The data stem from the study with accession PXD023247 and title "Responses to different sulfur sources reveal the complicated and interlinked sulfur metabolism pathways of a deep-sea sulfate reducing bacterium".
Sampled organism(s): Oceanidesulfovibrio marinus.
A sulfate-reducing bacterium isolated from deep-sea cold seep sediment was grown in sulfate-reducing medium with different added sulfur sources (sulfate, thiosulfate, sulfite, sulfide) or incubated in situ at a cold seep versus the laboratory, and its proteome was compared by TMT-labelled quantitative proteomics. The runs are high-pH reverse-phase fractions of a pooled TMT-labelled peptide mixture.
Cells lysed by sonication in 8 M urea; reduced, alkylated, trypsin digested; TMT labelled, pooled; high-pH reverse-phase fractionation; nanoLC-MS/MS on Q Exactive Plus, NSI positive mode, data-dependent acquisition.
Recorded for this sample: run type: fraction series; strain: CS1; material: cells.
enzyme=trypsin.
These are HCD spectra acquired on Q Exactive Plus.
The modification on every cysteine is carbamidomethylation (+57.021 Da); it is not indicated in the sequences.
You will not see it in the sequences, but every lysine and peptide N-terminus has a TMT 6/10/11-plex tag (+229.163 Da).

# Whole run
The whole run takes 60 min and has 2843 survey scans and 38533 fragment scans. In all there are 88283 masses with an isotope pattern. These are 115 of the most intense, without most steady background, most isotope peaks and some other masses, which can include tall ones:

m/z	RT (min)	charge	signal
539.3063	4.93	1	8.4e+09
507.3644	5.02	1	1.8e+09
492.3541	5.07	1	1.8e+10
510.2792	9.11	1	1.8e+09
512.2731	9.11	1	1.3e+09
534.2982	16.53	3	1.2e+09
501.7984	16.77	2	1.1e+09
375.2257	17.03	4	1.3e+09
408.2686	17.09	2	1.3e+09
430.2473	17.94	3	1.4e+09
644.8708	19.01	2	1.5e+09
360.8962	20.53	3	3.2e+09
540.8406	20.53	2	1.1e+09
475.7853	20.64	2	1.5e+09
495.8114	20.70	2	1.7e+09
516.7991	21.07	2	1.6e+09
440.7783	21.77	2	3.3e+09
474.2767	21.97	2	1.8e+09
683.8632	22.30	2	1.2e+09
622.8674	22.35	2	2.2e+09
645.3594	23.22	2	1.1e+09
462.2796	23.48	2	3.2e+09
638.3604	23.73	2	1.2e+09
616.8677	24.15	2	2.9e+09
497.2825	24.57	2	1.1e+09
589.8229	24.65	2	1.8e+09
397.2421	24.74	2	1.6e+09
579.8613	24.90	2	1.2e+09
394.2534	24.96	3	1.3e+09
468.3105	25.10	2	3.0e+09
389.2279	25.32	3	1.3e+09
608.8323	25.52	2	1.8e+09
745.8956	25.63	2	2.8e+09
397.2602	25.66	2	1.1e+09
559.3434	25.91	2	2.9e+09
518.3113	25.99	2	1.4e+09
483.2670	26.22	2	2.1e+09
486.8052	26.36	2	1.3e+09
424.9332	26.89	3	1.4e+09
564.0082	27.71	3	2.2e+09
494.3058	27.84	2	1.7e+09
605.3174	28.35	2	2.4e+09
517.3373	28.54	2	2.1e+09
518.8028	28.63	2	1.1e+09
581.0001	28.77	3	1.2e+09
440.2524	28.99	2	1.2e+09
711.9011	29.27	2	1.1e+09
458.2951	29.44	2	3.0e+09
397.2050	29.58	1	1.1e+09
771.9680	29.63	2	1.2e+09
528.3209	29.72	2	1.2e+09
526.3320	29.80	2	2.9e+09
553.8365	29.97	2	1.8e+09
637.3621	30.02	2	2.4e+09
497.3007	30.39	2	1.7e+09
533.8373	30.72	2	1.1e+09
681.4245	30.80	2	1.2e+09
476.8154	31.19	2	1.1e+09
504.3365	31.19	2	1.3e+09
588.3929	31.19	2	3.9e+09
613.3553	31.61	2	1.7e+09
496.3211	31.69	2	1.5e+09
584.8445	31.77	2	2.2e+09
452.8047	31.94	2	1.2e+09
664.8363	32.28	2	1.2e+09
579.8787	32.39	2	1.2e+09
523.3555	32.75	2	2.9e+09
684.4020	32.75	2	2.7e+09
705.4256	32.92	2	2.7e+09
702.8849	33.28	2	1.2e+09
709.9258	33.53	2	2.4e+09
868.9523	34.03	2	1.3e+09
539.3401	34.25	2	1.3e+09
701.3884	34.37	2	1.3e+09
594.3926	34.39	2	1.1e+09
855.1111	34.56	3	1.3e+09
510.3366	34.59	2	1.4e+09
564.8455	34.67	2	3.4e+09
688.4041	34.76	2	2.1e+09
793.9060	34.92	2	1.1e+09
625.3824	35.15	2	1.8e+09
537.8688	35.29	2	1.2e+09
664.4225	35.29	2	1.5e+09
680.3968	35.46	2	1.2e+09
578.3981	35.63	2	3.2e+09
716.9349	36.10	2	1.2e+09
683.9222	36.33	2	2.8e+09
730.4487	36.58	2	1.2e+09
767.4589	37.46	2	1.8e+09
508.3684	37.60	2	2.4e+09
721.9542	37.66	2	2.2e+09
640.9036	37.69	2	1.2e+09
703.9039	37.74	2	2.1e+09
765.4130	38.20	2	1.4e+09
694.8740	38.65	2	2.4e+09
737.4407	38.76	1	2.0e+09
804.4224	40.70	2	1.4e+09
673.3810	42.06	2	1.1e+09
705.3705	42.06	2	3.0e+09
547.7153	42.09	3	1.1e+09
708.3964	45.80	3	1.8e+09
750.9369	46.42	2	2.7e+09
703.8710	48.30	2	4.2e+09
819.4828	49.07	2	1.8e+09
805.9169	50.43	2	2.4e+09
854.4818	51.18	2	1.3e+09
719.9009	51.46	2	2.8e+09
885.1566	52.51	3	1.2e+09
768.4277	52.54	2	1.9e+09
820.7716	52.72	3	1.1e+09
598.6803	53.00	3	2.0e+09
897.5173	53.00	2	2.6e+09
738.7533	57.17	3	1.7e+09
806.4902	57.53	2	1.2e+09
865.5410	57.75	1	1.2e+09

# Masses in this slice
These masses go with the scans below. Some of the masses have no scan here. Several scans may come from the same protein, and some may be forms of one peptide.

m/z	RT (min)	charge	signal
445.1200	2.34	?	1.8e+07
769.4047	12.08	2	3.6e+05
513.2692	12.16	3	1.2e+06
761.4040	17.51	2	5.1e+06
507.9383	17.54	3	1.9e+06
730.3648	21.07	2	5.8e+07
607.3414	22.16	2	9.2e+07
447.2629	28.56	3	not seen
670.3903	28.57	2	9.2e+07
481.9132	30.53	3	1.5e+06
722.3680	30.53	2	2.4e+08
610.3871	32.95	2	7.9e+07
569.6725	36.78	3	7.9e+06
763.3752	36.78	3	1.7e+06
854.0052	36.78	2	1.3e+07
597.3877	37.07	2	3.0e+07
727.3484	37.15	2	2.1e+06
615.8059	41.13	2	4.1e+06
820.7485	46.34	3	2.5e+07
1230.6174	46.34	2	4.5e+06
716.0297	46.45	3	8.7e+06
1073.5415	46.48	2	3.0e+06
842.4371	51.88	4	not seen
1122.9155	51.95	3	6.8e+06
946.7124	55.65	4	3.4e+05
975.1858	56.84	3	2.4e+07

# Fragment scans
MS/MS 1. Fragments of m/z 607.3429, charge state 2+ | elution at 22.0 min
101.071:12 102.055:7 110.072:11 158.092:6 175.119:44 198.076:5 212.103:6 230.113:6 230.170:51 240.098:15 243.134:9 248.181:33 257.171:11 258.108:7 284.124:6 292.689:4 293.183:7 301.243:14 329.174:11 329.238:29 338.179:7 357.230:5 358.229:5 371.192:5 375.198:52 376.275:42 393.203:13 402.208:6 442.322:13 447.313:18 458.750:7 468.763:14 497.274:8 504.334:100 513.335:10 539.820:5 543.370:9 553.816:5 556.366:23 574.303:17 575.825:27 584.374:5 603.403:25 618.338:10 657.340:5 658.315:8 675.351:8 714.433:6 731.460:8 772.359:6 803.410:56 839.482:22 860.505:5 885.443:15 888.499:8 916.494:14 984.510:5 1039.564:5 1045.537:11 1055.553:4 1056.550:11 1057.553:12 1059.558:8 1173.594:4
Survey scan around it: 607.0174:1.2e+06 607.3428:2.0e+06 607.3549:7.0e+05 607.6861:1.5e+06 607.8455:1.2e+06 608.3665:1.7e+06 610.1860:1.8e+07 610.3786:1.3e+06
Top candidate: VINPADAER
Confidence in the match: very high
From: BMP family ABC transporter substrate-binding protein (E8L03_18100, A0ABX6NJ83)
Labelled peaks: y1 175.119 | y3 375.198 | y6 658.315 | y7 772.359 | y8 885.443 | b1 329.238 | b2 442.322 | b3 556.366 | b6 839.482 | b8 1039.564 | y1-NH3 158.092 | a1 301.243 | int(ADA) 258.108 | int(PAD) 284.124 | E immonium 102.055 | tag ion 230.170

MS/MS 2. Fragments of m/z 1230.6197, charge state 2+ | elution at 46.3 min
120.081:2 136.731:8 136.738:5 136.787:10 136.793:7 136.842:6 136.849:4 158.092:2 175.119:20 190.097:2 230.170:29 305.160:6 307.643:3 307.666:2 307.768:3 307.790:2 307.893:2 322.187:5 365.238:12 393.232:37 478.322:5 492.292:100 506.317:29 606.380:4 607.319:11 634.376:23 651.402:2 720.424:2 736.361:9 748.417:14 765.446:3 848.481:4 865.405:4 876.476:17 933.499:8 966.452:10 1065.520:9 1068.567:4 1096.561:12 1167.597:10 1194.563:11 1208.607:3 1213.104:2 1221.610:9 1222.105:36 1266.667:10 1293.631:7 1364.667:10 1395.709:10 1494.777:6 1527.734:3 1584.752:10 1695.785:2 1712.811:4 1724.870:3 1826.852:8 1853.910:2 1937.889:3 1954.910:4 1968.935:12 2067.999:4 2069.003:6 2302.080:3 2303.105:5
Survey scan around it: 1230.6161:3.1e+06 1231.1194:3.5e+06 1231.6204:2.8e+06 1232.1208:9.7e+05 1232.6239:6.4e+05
Top candidate: YLQNQGYAVEVTEEDGLFR
Confidence in the match: very high
From: Sulfurtransferase-like selenium metabolism protein YedF (yedF, A0ABX6NBY2)
Labelled peaks: y1 175.119 | y2 322.187 | y4 492.292 | y5 607.319 | y6 736.361 | y7 865.405 | y8 966.452 | y9 1065.520 | y10 1194.563 | y11 1293.631 | y12 1364.667 | y13 1527.734 | y14 1584.752 | y15 1712.811 | y16 1826.852 | y17 1954.910 | y18 2067.999 | b1 393.232 | b2 506.317 | b3 634.376 | b4 748.417 | b5 876.476 | b6 933.499 | b7 1096.561 | b8 1167.597 | b9 1266.667 | b10 1395.709 | b11 1494.777 | b13 1724.870 | b14 1853.910 | b15 1968.935 | y1-NH3 158.092 | y2-NH3 305.160 | y15-NH3 1695.785 | y17-NH3 1937.889 | a1 365.238 | a2 478.322 | a3 606.380 | a4 720.424 | a5 848.481 | a7 1068.567 | precursor-H2O 2+ 1221.610 | precursor-NH3 2+ 1222.105 | F immonium 120.081 | tag ion 230.170 | y18 isotope 2069.003

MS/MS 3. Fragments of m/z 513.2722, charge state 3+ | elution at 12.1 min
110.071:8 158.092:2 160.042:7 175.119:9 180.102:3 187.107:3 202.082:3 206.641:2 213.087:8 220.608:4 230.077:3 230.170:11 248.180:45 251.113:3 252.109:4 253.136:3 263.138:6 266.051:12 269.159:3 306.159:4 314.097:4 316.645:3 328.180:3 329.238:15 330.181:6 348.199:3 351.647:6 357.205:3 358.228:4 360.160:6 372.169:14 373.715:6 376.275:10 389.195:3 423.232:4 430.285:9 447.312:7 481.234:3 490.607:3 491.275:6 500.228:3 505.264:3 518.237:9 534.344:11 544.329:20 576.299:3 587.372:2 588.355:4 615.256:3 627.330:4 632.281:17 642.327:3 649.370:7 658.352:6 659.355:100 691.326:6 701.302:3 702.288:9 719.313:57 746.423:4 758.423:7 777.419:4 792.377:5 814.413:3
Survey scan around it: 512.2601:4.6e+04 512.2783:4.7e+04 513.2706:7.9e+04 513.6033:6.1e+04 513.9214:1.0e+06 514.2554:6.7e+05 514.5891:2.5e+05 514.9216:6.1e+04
Top candidate: QM[+15.9949]ADTPDSAK
Confidence in the match: high
From: BMP family ABC transporter substrate-binding protein (E8L03_18100, A0ABX6NJ83)
Labelled peaks: y1 376.275 | y2 447.312 | y3 534.344 | y4 649.370 | y5 746.423 | y5 2+ 373.715 | b1 358.228 | b2 505.264 | b3 576.299 | b4 691.326 | b5 792.377 | y2-NH3 430.285 | b4-CH4SO 627.330 | tag ion 230.170

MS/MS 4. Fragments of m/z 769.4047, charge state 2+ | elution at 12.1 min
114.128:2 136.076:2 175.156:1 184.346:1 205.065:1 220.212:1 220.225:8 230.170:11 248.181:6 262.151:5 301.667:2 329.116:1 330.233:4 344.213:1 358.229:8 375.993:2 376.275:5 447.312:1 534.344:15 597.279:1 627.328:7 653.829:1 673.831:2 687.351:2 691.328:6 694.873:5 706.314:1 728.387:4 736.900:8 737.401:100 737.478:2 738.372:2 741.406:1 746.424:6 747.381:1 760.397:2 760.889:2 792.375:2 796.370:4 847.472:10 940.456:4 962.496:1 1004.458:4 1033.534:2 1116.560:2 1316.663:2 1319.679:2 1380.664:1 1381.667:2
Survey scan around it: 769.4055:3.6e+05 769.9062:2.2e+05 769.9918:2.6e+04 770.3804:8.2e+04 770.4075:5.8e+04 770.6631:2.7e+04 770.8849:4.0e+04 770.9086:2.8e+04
The same neutral mass as scan 3, in a different charge state and at about the same time. The peaks in common include scan 3's b1, b4, b5, y1, y2, y3 and y5.
Top candidate: QM[+15.9949]ADTPDSAK
Confidence in the match: very high
From: BMP family ABC transporter substrate-binding protein (E8L03_18100, A0ABX6NJ83)
Labelled peaks: y1 376.275 | y2 447.312 | y3 534.344 | y5 746.424 | y6 847.472 | y7 962.496 | y8 1033.534 | b1 358.229 | b4 691.328 | b5 792.375 | b7 1004.458 | b4-CH4SO 627.328 | b7-CH4SO 940.456 | a1 330.233 | precursor-CH4SO 2+ 737.401 | precursor-H2O 2+ 760.397 | precursor-NH3 2+ 760.889 | tag ion 230.170

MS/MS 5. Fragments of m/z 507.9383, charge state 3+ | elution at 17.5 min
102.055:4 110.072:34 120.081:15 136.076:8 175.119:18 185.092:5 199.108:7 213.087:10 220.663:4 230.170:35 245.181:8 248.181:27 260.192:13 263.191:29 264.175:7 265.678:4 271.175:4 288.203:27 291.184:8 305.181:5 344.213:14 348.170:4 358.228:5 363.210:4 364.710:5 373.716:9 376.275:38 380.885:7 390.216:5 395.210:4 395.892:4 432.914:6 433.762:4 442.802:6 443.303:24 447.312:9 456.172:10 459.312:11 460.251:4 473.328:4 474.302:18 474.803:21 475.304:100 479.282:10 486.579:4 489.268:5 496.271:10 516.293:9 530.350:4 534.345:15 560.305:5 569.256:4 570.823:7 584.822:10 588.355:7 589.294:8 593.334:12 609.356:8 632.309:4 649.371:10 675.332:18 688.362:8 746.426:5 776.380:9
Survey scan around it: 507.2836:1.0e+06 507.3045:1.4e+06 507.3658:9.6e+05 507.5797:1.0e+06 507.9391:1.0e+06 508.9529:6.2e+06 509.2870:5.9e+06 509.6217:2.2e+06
Relative to scan 3, the neutral mass is about 16.00 Da lighter. Shared peaks include that scan's b1, y1, y2, y3, y4, y5 and y5 2+. Moved by the same mass: that scan's b2 to 489.268, b3 to 560.305, b4 to 675.332, b5 to 776.380.
Top candidate: QMADTPDSAK
Confidence in the match: very high
From: BMP family ABC transporter substrate-binding protein (E8L03_18100, A0ABX6NJ83)
Labelled peaks: y1 376.275 | y2 447.312 | y3 534.345 | y4 649.371 | y5 746.426 | y5 2+ 373.716 | b1 358.228 | b2 489.268 | b3 560.305 | b4 675.332 | b5 776.380 | y5-H2O 2+ 364.710 | tag ion 230.170

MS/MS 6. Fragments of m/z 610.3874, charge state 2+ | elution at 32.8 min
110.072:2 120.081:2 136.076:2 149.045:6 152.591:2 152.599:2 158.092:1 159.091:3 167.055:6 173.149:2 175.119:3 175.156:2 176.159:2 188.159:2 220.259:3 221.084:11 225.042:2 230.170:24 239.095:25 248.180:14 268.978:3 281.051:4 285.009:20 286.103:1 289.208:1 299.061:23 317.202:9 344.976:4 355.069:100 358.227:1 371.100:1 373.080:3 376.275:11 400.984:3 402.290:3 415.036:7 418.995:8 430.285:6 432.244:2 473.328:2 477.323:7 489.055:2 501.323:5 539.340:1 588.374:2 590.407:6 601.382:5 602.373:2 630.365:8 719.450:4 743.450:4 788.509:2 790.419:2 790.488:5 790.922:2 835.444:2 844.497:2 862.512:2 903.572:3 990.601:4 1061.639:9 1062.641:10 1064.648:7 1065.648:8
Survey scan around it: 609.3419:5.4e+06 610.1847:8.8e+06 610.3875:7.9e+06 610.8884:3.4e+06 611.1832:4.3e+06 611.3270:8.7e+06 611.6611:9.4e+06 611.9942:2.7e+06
Top candidate: SLAELTK
Confidence in the match: very high
From: Endonuclease III (nth, A0A6P1ZGH1)
Labelled peaks: y1 376.275 | y2 477.323 | y3 590.407 | y4 719.450 | y5 790.488 | y6 903.572 | b1 317.202 | b2 430.285 | b3 501.323 | b4 630.365 | b5 743.450 | b6 844.497 | a1 289.208 | a2 402.290 | a3 473.328 | a4 602.373 | precursor-H2O 2+ 601.382 | tag ion 230.170

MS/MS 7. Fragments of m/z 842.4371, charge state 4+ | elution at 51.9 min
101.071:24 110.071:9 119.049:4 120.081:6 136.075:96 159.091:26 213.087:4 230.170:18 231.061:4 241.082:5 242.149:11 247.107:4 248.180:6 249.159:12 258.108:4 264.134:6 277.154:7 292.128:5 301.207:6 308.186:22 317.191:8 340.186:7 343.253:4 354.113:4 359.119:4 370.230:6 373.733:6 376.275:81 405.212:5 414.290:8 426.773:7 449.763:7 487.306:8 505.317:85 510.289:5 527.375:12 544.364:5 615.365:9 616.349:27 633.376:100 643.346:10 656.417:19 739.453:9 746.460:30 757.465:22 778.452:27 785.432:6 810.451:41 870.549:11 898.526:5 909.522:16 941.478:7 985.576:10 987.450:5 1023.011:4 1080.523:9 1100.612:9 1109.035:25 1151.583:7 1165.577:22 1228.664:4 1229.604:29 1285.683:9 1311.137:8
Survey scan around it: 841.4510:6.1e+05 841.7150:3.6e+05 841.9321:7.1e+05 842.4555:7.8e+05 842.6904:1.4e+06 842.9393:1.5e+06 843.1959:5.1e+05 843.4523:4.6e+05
Top candidate: ALLETIDDQGWTTAHYDGIQYLQEK
Confidence in the match: very high
From: BMP family ABC transporter substrate-binding protein (E8L03_18100, A0ABX6NJ83)
Labelled peaks: y1 376.275 | y2 505.317 | y3 633.376 | y3 2+ 317.191 | y4 746.460 | y4 2+ 373.733 | y5 909.522 | b1 301.207 | b2 414.290 | b3 527.375 | b4 656.417 | b5 757.465 | b6 870.549 | b7 985.576 | b9 1228.664 | b10 1285.683 | b15 2+ 941.478 | b16 2+ 1023.011 | b17 2+ 1080.523 | b18 2+ 1109.035 | b19 2+ 1165.577 | b20 2+ 1229.604 | b21 2+ 1311.137 | y2-H2O 487.306 | y3-H2O 615.365 | y3-NH3 616.349 | y3-H2O 2+ 308.186 | y6-H2O 2+ 510.289 | b5-H2O 739.453 | int(DD) 231.061 | int(IQ) 242.149 | int(YL-CO) 249.159 | int(QE) 258.108 | int(QY-CO) 264.134 | int(YL) 277.154 | int(QY) 292.128 | int(DDQ) 359.119 | int(IQY) 405.212 | Q immonium 101.071 | H immonium 110.071 | Y immonium 136.075 | W immonium 159.091 | tag ion 230.170

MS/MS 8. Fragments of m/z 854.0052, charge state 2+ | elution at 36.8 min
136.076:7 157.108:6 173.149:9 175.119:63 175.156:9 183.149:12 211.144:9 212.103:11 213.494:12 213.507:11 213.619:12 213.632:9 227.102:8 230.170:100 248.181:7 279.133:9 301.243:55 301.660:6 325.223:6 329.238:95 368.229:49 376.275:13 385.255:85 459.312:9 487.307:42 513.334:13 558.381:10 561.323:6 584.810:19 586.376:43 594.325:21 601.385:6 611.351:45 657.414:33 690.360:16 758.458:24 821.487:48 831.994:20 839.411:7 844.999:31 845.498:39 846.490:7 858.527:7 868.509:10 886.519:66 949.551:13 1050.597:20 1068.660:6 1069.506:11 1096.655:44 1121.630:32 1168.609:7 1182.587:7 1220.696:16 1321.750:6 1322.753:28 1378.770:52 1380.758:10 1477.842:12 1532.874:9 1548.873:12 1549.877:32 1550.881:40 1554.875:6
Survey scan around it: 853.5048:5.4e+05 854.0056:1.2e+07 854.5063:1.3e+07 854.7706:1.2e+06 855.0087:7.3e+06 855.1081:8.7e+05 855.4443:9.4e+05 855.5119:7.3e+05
Top candidate: VGTVATQPIPEPIR
Confidence in the match: very high
From: BMP family ABC transporter substrate-binding protein (E8L03_18100, A0ABX6NJ83)
Labelled peaks: y1 175.119 | y3 385.255 | y5 611.351 | y7 821.487 | y8 949.551 | y9 1050.597 | y10 1121.630 | y10 2+ 561.323 | y11 1220.696 | y12 1321.750 | y13 1378.770 | b1 329.238 | b3 487.307 | b4 586.376 | b5 657.414 | b6 758.458 | b7 886.519 | b9 1096.655 | b11 1322.753 | b13 1532.874 | y1-H2O 157.108 | y3-NH3 368.229 | y5-NH3 594.325 | b7-H2O 868.509 | a1 301.243 | a3 459.312 | a4 558.381 | a7 858.527 | a9 1068.660 | precursor-H2O 2+ 844.999 | precursor-NH3 2+ 845.498 | int(PI-CO) 183.149 | int(PI) 211.144 | int(PE) 227.102 | tag ion 230.170

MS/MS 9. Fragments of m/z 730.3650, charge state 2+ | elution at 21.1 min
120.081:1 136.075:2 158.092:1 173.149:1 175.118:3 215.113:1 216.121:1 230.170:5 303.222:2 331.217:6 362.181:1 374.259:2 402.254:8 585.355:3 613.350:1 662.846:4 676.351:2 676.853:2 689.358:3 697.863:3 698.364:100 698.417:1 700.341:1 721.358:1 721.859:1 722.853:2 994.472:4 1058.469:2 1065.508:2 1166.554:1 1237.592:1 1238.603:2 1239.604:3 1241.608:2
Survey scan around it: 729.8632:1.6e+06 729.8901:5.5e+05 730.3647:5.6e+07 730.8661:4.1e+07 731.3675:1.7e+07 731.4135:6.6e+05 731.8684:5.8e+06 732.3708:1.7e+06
Top candidate: TAPNM[+15.9949]GTYFGR
Confidence in the match: very high
From: BMP family ABC transporter substrate-binding protein (E8L03_18100, A0ABX6NJ83)
Labelled peaks: y1 175.118 | y6 700.341 | y9 1058.469 | b1 331.217 | b2 402.254 | b4 613.350 | y1-NH3 158.092 | y2-NH3 215.113 | y3-NH3 362.181 | y9-CH4SO 994.472 | y10-CH4SO 1065.508 | a1 303.222 | a2 374.259 | a4 585.355 | precursor-CH4SO 2+ 698.364 | precursor-H2O 2+ 721.358 | F immonium 120.081 | Y immonium 136.075 | tag ion 230.170 | precursor-H2O 2+ isotope 721.859

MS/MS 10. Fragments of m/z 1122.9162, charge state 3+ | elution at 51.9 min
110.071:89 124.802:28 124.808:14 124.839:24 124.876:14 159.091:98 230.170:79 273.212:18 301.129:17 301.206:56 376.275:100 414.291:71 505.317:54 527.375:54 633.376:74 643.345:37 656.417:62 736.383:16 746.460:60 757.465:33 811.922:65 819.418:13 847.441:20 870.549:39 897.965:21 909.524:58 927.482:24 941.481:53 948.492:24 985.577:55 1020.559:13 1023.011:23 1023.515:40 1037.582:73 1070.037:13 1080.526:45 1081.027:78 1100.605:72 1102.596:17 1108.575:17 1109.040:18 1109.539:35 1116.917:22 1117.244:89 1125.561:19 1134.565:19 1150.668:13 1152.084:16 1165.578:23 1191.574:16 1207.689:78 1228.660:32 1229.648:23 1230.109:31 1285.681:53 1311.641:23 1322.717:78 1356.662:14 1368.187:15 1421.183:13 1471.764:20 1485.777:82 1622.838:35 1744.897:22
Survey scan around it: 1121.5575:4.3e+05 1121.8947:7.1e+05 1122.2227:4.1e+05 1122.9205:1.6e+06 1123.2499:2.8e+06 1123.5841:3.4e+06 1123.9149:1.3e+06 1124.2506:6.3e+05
Same neutral mass as scan 7, in a different charge state and at about the same time. The peaks in common include that scan's b17 2+, b18 2+, b19 2+, y1, y2, y3, y4 and y5.
Top candidate: ALLETIDDQGWTTAHYDGIQYLQEK
Confidence in the match: very high
From: BMP family ABC transporter substrate-binding protein (E8L03_18100, A0ABX6NJ83)
Labelled peaks: y1 376.275 | y2 505.317 | y3 633.376 | y4 746.460 | y5 909.524 | y6 1037.582 | y7 1150.668 | y8 1207.689 | y9 1322.717 | y10 1485.777 | y11 1622.838 | y11 2+ 811.922 | y12 2+ 847.441 | y13 2+ 897.965 | y14 2+ 948.492 | y16 2+ 1070.037 | y18 2+ 1191.574 | b1 301.206 | b2 414.291 | b3 527.375 | b4 656.417 | b5 757.465 | b6 870.549 | b7 985.577 | b8 1100.605 | b9 1228.660 | b10 1285.681 | b11 1471.764 | b14 1744.897 | b15 2+ 941.481 | b16 2+ 1023.011 | b17 2+ 1080.526 | b18 2+ 1109.040 | b19 2+ 1165.578 | y6-NH3 1020.559 | y17-NH3 2+ 1125.561 | a1 273.212 | precursor-H2O 3+ 1116.917 | precursor-NH3 3+ 1117.244 | int(HY) 301.129 | H immonium 110.071 | W immonium 159.091 | tag ion 230.170 | b16 2+ isotope 1023.515 | b17 2+ isotope 1081.027 | b18 2+ isotope 1109.539

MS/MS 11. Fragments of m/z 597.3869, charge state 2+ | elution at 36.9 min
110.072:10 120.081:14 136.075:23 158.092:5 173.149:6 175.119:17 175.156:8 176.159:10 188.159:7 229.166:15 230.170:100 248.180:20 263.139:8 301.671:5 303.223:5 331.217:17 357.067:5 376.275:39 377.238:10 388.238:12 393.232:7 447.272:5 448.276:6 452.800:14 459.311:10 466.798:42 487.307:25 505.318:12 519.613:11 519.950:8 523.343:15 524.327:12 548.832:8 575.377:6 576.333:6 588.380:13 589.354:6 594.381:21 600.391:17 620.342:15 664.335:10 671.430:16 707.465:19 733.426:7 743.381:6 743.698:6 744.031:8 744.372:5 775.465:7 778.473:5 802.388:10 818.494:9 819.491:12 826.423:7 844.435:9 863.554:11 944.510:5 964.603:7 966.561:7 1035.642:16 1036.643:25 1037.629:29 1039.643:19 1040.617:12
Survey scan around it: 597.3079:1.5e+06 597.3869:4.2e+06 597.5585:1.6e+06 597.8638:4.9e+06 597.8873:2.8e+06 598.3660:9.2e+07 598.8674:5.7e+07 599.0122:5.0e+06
Top candidate: TGVIAFK
Confidence in the match: very high
From: Outer membrane lipoprotein carrier protein LolA (E8L03_03775, A0ABX6NCY0)
Labelled peaks: y1 376.275 | y2 523.343 | y3 594.381 | y4 707.465 | y6 863.554 | b1 331.217 | b2 388.238 | b3 487.307 | b4 600.391 | b5 671.430 | b6 818.494 | a1 303.223 | a3 459.311 | precursor-H2O 2+ 588.380 | F immonium 120.081 | tag ion 230.170

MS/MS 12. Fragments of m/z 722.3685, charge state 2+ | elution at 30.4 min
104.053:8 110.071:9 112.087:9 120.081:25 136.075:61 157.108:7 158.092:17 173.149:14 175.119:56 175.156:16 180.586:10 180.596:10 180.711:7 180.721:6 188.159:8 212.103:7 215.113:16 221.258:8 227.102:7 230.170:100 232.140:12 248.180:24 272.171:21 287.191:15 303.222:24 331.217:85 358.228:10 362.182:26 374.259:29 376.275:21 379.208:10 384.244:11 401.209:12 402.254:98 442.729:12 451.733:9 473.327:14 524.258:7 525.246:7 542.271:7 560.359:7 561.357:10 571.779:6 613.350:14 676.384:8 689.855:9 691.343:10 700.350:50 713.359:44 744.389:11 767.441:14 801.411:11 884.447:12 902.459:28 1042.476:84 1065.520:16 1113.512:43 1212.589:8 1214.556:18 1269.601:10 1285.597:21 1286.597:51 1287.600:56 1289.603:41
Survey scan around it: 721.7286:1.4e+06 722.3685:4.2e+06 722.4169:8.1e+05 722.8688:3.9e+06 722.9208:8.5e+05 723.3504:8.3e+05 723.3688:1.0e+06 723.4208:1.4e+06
Against scan 9, this peptide measures about 15.99 Da lighter. The peaks in common include scan 9's b1, b2, b4 and y1. Moved by the same mass: that scan's y9 to 1042.476.
Top candidate: TAPNMGTYFGR
Confidence in the match: very high
From: BMP family ABC transporter substrate-binding protein (E8L03_18100, A0ABX6NJ83)
Labelled peaks: y1 175.119 | y2 232.140 | y3 379.208 | y4 542.271 | y9 1042.476 | y10 1113.512 | b1 331.217 | b2 402.254 | b4 613.350 | b5 744.389 | b6 801.411 | b7 902.459 | b8 1065.520 | b9 1212.589 | b10 1269.601 | y1-H2O 157.108 | y1-NH3 158.092 | y2-NH3 215.113 | y3-NH3 362.182 | y4-H2O 524.258 | y4-NH3 525.246 | b2-H2O 384.244 | b7-H2O 884.447 | a1 303.222 | a2 374.259 | precursor-H2O 2+ 713.359 | int(PN) 212.103 | M immonium 104.053 | R-NH3 immonium 112.087 | F immonium 120.081 | Y immonium 136.075 | tag ion 230.170

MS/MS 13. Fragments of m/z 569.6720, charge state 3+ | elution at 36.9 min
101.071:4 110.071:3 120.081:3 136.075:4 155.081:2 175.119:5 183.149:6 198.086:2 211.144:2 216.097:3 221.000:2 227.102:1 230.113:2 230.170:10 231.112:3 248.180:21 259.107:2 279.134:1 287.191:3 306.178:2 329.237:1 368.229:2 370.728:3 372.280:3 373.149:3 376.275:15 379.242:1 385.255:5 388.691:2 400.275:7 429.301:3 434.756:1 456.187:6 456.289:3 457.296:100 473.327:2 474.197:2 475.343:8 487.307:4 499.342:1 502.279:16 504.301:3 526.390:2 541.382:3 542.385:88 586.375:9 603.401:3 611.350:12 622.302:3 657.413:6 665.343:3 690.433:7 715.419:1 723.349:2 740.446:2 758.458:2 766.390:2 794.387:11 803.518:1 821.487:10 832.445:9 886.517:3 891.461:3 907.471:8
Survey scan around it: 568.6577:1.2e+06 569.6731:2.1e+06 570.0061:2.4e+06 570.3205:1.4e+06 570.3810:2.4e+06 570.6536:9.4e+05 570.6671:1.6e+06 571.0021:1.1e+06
The same neutral mass as scan 8, in a different charge state and at about the same time. Shared peaks include that scan's b4, b5, b6, b7, y1, y3, y5 and y7.
Top candidate: VGTVATQPIPEPIR
Confidence in the match: high
From: BMP family ABC transporter substrate-binding protein (E8L03_18100, A0ABX6NJ83)
Labelled peaks: y1 175.119 | y3 385.255 | y5 611.350 | y5 2+ 306.178 | y7 821.487 | b1 329.237 | b3 487.307 | b4 586.375 | b5 657.413 | b6 758.458 | b7 886.517 | y3-NH3 368.229 | b6-H2O 740.446 | Q immonium 101.071 | tag ion 230.170

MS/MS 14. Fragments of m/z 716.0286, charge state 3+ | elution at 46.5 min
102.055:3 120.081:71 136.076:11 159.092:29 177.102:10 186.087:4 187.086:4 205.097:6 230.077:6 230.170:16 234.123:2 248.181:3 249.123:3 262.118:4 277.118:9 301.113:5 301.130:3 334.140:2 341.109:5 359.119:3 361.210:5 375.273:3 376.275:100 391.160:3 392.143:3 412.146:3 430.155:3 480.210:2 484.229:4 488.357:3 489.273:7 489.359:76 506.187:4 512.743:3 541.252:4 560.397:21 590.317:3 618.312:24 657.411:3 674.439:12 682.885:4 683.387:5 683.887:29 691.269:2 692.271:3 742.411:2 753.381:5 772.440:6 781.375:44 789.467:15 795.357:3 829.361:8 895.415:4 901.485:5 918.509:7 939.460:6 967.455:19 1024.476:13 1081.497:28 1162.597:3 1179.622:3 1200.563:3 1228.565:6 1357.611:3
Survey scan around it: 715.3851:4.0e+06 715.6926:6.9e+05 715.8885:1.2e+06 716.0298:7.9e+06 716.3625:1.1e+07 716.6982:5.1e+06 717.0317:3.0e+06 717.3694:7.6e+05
Top candidate: MQEYWGGFEDNAIK
Confidence in the match: very high
From: BMP family ABC transporter substrate-binding protein (E8L03_18100, A0ABX6NJ83)
Labelled peaks: y1 376.275 | y2 489.359 | y3 560.397 | y4 674.439 | y5 789.467 | y6 918.509 | y9 1179.622 | y9 2+ 590.317 | b1 361.210 | b2 489.273 | b3 618.312 | b4 781.375 | b5 967.455 | b6 1024.476 | b7 1081.497 | b8 1228.565 | b9 1357.611 | y4-NH3 657.411 | y5-NH3 772.440 | y6-NH3 901.485 | y9-NH3 1162.597 | a4 753.381 | a5 939.460 | a8 1200.563 | int(GF-CO) 177.102 | int(NA) 186.087 | int(GF) 205.097 | int(DN) 230.077 | int(FE-CO) 249.123 | int(GGF) 262.118 | int(FE) 277.118 | int(DNA) 301.113 | int(WGG) 301.130 | int(GFE) 334.140 | int(EDN-H2O) 341.109 | int(EDN) 359.119 | int(GGFE) 391.160 | int(FED) 392.143 | int(EDNA) 430.155 | int(FEDN) 506.187 | E immonium 102.055 | F immonium 120.081 | Y immonium 136.076 | W immonium 159.092 | tag ion 230.170

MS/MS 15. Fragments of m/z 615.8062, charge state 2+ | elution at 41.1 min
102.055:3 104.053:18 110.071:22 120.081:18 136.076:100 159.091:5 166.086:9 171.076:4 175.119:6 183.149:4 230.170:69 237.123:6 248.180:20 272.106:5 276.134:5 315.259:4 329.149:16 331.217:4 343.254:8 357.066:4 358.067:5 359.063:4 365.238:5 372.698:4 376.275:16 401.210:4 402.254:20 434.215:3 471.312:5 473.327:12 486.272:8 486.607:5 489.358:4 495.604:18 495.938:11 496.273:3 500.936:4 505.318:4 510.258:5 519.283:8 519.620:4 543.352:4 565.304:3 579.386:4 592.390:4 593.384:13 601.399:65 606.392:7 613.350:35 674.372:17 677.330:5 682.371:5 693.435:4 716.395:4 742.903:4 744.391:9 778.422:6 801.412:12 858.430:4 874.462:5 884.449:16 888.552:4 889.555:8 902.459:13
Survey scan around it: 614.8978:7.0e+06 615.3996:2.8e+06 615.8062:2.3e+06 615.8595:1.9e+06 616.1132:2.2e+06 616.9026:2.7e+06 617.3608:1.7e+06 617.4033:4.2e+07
Relative to scan 12, this peptide measures about 213.12 Da lighter. Recurring here: that scan's b1, b2, b4, b5, b6 and b7. Shifted by that mass: scan 12's y3 to 166.086 (y1 here), y4 to 329.149 (y2 here).
Top candidate: TAPNMGTYF
Confidence in the match: very high
From: BMP family ABC transporter substrate-binding protein (E8L03_18100, A0ABX6NJ83)
Labelled peaks: y1 166.086 | y2 329.149 | b1 331.217 | b2 402.254 | b4 613.350 | b5 744.391 | b6 801.412 | b7 902.459 | b7-H2O 884.449 | a3 471.312 | a5 716.395 | a7 874.462 | M immonium 104.053 | F immonium 120.081 | Y immonium 136.076 | tag ion 230.170

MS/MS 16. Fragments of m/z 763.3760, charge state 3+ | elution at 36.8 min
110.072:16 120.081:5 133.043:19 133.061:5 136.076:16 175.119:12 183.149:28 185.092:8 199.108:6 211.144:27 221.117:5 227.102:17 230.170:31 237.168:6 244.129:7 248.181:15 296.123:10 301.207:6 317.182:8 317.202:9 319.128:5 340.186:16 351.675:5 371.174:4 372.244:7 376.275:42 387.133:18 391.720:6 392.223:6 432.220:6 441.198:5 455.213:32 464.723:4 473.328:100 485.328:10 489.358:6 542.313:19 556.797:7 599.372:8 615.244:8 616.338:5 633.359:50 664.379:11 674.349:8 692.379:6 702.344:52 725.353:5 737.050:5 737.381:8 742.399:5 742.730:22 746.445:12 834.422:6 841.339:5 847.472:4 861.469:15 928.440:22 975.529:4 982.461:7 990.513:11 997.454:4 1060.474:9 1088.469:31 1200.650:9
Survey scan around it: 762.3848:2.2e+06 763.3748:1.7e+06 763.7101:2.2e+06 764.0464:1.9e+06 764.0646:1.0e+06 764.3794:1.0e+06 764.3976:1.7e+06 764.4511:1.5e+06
Top candidate: SPQCPECPLEDICPK
Confidence in the match: very high
From: Endonuclease III (nth, A0A6P1ZGH1)
Labelled peaks: y1 376.275 | y2 473.328 | y2 2+ 237.168 | y3 633.359 | y3 2+ 317.182 | y4 746.445 | y5 861.469 | y6 990.513 | y8 1200.650 | b1 317.202 | b3 542.313 | b4 702.344 | b6 928.440 | b7 1088.469 | y3-NH3 616.338 | a4 674.349 | a7 1060.474 | int(PL-CO) 183.149 | int(PE-CO) 199.108 | int(PL) 211.144 | int(PE) 227.102 | int(PLE) 340.186 | int(CPL) 371.174 | int(CPE) 387.133 | int(PLED) 455.213 | C(cam) immonium 133.043 | tag ion 230.170

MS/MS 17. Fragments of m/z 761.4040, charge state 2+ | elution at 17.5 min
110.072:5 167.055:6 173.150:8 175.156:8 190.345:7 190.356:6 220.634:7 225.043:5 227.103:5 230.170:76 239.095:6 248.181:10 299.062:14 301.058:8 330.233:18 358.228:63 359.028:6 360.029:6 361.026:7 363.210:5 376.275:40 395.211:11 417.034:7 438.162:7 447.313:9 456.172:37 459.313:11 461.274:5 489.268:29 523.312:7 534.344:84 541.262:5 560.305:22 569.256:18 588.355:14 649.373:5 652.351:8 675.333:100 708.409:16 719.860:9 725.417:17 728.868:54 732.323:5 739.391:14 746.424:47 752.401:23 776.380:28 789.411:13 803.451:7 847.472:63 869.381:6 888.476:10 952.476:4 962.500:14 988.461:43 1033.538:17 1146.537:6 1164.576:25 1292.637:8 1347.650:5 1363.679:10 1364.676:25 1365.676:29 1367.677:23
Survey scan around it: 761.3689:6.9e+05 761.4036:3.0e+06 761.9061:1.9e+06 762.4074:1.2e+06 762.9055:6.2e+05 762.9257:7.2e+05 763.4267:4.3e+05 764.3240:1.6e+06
The same neutral mass as scan 5, at another charge and at about the same time. Shared peaks include that scan's b3, b4, b5, y1, y2, y3, y4 and y5.
Top candidate: QMADTPDSAK
Confidence in the match: very high
From: BMP family ABC transporter substrate-binding protein (E8L03_18100, A0ABX6NJ83)
Labelled peaks: y1 376.275 | y2 447.313 | y3 534.344 | y4 649.373 | y5 746.424 | y6 847.472 | y7 962.500 | y8 1033.538 | y9 1164.576 | b1 358.228 | b2 489.268 | b3 560.305 | b4 675.333 | b5 776.380 | b7 988.461 | b9 1146.537 | a1 330.233 | a2 461.274 | precursor-H2O 2+ 752.401 | tag ion 230.170

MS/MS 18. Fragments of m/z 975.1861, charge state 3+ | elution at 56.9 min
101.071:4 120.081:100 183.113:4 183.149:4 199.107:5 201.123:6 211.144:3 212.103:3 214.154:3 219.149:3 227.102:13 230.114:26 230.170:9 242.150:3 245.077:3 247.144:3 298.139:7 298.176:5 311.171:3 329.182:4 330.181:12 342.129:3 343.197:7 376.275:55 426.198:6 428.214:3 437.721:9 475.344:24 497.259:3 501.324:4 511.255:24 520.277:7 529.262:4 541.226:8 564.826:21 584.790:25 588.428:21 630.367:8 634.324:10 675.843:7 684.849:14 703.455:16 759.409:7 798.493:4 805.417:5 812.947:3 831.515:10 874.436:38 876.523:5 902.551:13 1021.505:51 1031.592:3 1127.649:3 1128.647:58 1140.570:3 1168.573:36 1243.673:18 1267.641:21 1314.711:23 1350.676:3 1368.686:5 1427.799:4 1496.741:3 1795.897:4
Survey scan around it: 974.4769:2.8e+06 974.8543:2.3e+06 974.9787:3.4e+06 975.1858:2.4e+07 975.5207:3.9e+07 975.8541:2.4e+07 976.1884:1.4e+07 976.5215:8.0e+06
Top candidate: ASLEEDFFVTQIADPEAQDLVK
Confidence in the match: very high
From: Outer membrane lipoprotein carrier protein LolA (E8L03_03775, A0ABX6NCY0)
Labelled peaks: y1 376.275 | y2 475.344 | y3 588.428 | y4 703.455 | y5 831.515 | y6 902.551 | y7 1031.592 | y8 1128.647 | y8 2+ 564.826 | y9 1243.673 | y10 1314.711 | y11 1427.799 | b3 501.324 | b4 630.367 | b5 759.409 | b6 874.436 | b7 1021.505 | b8 1168.573 | b9 1267.641 | b10 1368.686 | b11 1496.741 | b14 1795.897 | b10-H2O 1350.676 | int(SL-H2O) 183.113 | int(PE-CO) 199.107 | int(SL) 201.123 | int(TQ-H2O) 212.103 | int(QI-CO) 214.154 | int(FV-CO) 219.149 | int(PE) 227.102 | int(TQ) 230.114 | int(QI) 242.150 | int(ED) 245.077 | int(FV) 247.144 | int(PEA) 298.139 | int(VTQ-H2O) 311.171 | int(VTQ) 329.182 | int(DPE) 342.129 | int(TQI) 343.197 | int(PEAQ) 426.198 | int(QIAD) 428.214 | int(PEAQD) 541.226 | Q immonium 101.071 | F immonium 120.081 | tag ion 230.170

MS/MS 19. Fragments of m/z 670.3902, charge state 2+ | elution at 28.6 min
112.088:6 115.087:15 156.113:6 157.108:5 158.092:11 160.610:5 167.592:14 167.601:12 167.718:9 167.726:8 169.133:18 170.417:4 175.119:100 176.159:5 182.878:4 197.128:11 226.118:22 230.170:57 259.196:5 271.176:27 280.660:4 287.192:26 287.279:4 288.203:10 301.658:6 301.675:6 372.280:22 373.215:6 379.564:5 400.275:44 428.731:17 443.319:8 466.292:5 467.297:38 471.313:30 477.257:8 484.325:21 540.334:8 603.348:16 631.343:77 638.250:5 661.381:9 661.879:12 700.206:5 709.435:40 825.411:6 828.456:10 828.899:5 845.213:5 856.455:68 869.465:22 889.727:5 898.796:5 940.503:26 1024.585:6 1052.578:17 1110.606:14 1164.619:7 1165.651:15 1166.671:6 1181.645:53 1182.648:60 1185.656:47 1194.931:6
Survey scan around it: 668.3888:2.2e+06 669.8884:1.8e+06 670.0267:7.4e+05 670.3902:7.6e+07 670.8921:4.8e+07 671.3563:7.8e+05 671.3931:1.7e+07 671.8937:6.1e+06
Top candidate: GLACPQPVLR
Confidence in the match: very high
From: Sulfurtransferase-like selenium metabolism protein YedF (yedF, A0ABX6NBY2)
Labelled peaks: y1 175.119 | y2 288.203 | y4 484.325 | y6 709.435 | y7 869.465 | y8 940.503 | b1 287.192 | b2 400.275 | b3 471.313 | b4 631.343 | b6 856.455 | b8 1052.578 | b9 1165.651 | y1-H2O 157.108 | y1-NH3 158.092 | y2-NH3 271.176 | y4-NH3 467.297 | a1 259.196 | a2 372.280 | a3 443.319 | a4 603.348 | a6 828.456 | a8 1024.585 | precursor-H2O 2+ 661.381 | precursor-NH3 2+ 661.879 | int(PV-CO) 169.133 | int(PV) 197.128 | int(PQ) 226.118 | R-NH3 immonium 112.088 | tag ion 230.170

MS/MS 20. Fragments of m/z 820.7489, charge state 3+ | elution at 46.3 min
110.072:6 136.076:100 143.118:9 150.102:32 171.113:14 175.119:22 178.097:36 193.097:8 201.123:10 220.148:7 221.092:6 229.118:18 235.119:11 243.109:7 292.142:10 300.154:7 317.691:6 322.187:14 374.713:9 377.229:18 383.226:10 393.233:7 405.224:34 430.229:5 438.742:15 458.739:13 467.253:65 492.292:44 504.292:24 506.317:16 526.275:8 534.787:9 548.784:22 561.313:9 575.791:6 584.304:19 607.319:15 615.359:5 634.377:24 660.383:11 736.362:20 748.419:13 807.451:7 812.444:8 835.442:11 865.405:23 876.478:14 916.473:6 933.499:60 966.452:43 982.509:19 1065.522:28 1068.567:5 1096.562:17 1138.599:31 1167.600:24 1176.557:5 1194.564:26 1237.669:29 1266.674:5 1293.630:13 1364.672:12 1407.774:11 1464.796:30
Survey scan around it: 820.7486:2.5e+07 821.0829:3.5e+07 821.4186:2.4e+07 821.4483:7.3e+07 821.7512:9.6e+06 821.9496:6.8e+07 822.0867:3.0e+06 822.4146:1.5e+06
The same neutral mass as scan 2, at another charge and at about the same time. The peaks in common include that scan's y5, y6, y7, y8, y9, y10, y11 and y12.
Top candidate: YLQNQGYAVEVTEEDGLFR
Confidence in the match: very high
From: Sulfurtransferase-like selenium metabolism protein YedF (yedF, A0ABX6NBY2)
Labelled peaks: y1 175.119 | y2 322.187 | y4 492.292 | y5 607.319 | y6 736.362 | y7 865.405 | y8 966.452 | y9 1065.522 | y10 1194.564 | y11 1293.630 | y12 1364.672 | b1 393.233 | b2 506.317 | b3 634.377 | b4 748.419 | b5 876.478 | b6 933.499 | b7 1096.562 | b8 1167.600 | b9 1266.674 | y10-H2O 1176.557 | b6-NH3 916.473 | a7 1068.567 | int(AV-CO) 143.118 | int(AV) 171.113 | int(GY-CO) 193.097 | int(VT) 201.123 | int(GY) 221.092 | int(VE) 229.118 | int(QN) 243.109 | int(AVE) 300.154 | Y immonium 136.076

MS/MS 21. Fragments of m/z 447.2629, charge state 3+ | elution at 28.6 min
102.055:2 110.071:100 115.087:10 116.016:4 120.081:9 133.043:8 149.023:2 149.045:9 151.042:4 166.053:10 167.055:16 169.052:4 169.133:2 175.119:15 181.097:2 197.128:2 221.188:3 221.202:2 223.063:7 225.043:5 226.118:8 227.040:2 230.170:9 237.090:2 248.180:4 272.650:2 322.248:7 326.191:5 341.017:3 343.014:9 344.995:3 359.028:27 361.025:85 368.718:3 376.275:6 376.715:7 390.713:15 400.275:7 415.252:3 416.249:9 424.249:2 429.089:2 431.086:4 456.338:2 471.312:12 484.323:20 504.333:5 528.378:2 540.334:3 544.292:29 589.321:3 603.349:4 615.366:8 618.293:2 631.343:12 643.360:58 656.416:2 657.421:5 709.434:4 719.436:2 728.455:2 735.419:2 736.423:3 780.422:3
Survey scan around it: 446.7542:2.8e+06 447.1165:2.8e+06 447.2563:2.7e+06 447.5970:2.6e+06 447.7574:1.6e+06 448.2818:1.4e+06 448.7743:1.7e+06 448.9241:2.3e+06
Same neutral mass as scan 19, at another charge and at about the same time. Recurring here: scan 19's b2, b3, b4, y1, y4 and y6.
Top candidate: GLACPQPVLR
Confidence in the match: high
From: Sulfurtransferase-like selenium metabolism protein YedF (yedF, A0ABX6NBY2)
Labelled peaks: y1 175.119 | y4 484.323 | y6 709.434 | b2 400.275 | b3 471.312 | b4 631.343 | a4 603.349 | C(cam) immonium 133.043 | tag ion 230.170

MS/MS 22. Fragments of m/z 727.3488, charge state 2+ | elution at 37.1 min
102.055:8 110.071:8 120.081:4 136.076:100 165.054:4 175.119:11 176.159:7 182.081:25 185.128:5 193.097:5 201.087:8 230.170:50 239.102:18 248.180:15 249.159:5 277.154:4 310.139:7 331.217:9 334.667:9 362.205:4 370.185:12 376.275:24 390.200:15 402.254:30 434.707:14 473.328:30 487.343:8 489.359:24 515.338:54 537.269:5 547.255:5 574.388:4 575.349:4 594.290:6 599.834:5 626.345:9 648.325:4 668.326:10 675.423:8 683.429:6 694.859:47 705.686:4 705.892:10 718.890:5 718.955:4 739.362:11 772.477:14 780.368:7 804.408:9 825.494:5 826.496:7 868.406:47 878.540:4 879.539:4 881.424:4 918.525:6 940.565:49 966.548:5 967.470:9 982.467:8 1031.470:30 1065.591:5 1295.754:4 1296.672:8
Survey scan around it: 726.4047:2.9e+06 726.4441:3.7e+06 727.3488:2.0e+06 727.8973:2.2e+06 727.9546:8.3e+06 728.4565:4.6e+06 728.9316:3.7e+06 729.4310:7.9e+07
Top candidate: M[+15.9949]YQAEYLAGY
Confidence in the match: very high
From: BMP family ABC transporter substrate-binding protein (E8L03_18100, A0ABX6NJ83)
Labelled peaks: y1 182.081 | y2 239.102 | y3 310.139 | b3 668.326 | b4 739.362 | b5 868.406 | b6 1031.470 | b5-CH4SO 804.408 | b6-CH4SO 967.470 | E immonium 102.055 | Y immonium 136.076 | tag ion 230.170

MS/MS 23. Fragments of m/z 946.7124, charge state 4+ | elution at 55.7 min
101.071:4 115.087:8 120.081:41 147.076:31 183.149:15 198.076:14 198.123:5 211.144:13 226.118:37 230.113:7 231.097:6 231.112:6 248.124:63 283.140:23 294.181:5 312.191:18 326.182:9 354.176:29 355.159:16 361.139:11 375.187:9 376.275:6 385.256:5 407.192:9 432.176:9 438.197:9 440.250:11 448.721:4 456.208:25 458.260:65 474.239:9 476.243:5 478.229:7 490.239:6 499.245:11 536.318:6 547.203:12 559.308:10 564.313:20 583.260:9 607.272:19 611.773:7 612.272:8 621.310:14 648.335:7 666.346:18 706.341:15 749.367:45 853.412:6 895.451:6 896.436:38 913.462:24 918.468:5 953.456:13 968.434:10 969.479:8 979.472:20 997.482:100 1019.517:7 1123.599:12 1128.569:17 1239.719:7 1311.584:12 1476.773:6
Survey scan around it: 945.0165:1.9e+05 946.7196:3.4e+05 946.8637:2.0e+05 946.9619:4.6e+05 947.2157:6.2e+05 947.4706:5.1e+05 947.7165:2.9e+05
Top candidate: DEFQFTPPPDAEVFDNTGAPQGAPLPQETPLTQ
Confidence in the match: high
From: Outer membrane lipoprotein carrier protein LolA (E8L03_03775, A0ABX6NCY0)
Labelled peaks: y1 147.076 | y2 248.124 | y4 458.260 | y5 559.308 | y8 913.462 | y10 1123.599 | y14 1476.773 | b2 474.239 | b3 621.310 | b4 749.367 | b5 896.436 | b6 997.482 | y2-H2O 230.113 | y2-NH3 231.097 | y4-H2O 440.250 | y8-H2O 895.451 | b6-H2O 979.472 | int(PL-CO) 183.149 | int(PQ-CO) 198.123 | int(PL) 211.144 | int(PQ) 226.118 | int(PQG) 283.140 | int(TPL-H2O) 294.181 | int(TPL) 312.191 | int(GAPQ) 354.176 | int(PQE) 355.159 | int(PPPD) 407.192 | int(PQET) 456.208 | int(PPPDA) 478.229 | int(PQGAPL) 564.313 | int(PPPDAE) 607.272 | int(PLPQET) 666.346 | Q immonium 101.071 | F immonium 120.081

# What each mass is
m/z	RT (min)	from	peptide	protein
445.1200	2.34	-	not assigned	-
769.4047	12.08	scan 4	QM[+15.9949]ADTPDSAK	BMP family ABC transporter substrate-binding protein (A0ABX6NJ83)
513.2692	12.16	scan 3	QM[+15.9949]ADTPDSAK	BMP family ABC transporter substrate-binding protein (A0ABX6NJ83)
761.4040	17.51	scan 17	QMADTPDSAK	BMP family ABC transporter substrate-binding protein (A0ABX6NJ83)
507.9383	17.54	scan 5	QMADTPDSAK	BMP family ABC transporter substrate-binding protein (A0ABX6NJ83)
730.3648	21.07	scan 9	TAPNM[+15.9949]GTYFGR	BMP family ABC transporter substrate-binding protein (A0ABX6NJ83)
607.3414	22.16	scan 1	VINPADAER	BMP family ABC transporter substrate-binding protein (A0ABX6NJ83)
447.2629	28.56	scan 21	GLACPQPVLR	yedF
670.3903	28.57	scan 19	GLACPQPVLR	yedF
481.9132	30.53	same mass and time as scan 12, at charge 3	TAPNMGTYFGR	BMP family ABC transporter substrate-binding protein (A0ABX6NJ83)
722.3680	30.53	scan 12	TAPNMGTYFGR	BMP family ABC transporter substrate-binding protein (A0ABX6NJ83)
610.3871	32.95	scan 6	SLAELTK	nth
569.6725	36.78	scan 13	VGTVATQPIPEPIR	BMP family ABC transporter substrate-binding protein (A0ABX6NJ83)
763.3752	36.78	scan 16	SPQCPECPLEDICPK	nth
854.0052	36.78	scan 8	VGTVATQPIPEPIR	BMP family ABC transporter substrate-binding protein (A0ABX6NJ83)
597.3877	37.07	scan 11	TGVIAFK	Outer membrane lipoprotein carrier protein LolA (A0ABX6NCY0)
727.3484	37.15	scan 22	M[+15.9949]YQAEYLAGY	BMP family ABC transporter substrate-binding protein (A0ABX6NJ83)
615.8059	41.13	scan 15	TAPNMGTYF	BMP family ABC transporter substrate-binding protein (A0ABX6NJ83)
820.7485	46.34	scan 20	YLQNQGYAVEVTEEDGLFR	yedF
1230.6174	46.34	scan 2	YLQNQGYAVEVTEEDGLFR	yedF
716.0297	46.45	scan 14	MQEYWGGFEDNAIK	BMP family ABC transporter substrate-binding protein (A0ABX6NJ83)
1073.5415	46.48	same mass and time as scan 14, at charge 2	MQEYWGGFEDNAIK	BMP family ABC transporter substrate-binding protein (A0ABX6NJ83)
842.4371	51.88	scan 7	ALLETIDDQGWTTAHYDGIQYLQEK	BMP family ABC transporter substrate-binding protein (A0ABX6NJ83)
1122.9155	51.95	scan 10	ALLETIDDQGWTTAHYDGIQYLQEK	BMP family ABC transporter substrate-binding protein (A0ABX6NJ83)
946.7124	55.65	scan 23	DEFQFTPPPDAEVFDNTGAPQGAPLPQETPLTQ	Outer membrane lipoprotein carrier protein LolA (A0ABX6NCY0)
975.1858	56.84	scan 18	ASLEEDFFVTQIADPEAQDLVK	Outer membrane lipoprotein carrier protein LolA (A0ABX6NCY0)

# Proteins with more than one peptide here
- Scans 1, 3, 4, 5, 7, 8, 9, 10, 12, 13, 14, 15, 17 and 22: 8 peptides of BMP family ABC transporter substrate-binding protein (E8L03_18100, A0ABX6NJ83). These scans cover residues 38-62, 75-83, 127-147, 157-170, 227-236 and 286-299 of its 370 residues.
- Scans 2, 19, 20 and 21: 2 peptides of Sulfurtransferase-like selenium metabolism protein YedF (yedF, A0ABX6NBY2). These scans cover residues 9-18 and 47-65 of its 206 residues.
- Scans 6 and 16: 2 peptides of Endonuclease III (nth, A0A6P1ZGH1). These scans cover residues 116-122 and 201-215 of its 218 residues.
- Scans 11, 18 and 23: 3 peptides of Outer membrane lipoprotein carrier protein LolA (E8L03_03775, A0ABX6NCY0). These scans cover residues 73-79, 135-156 and 211-243 of its 243 residues.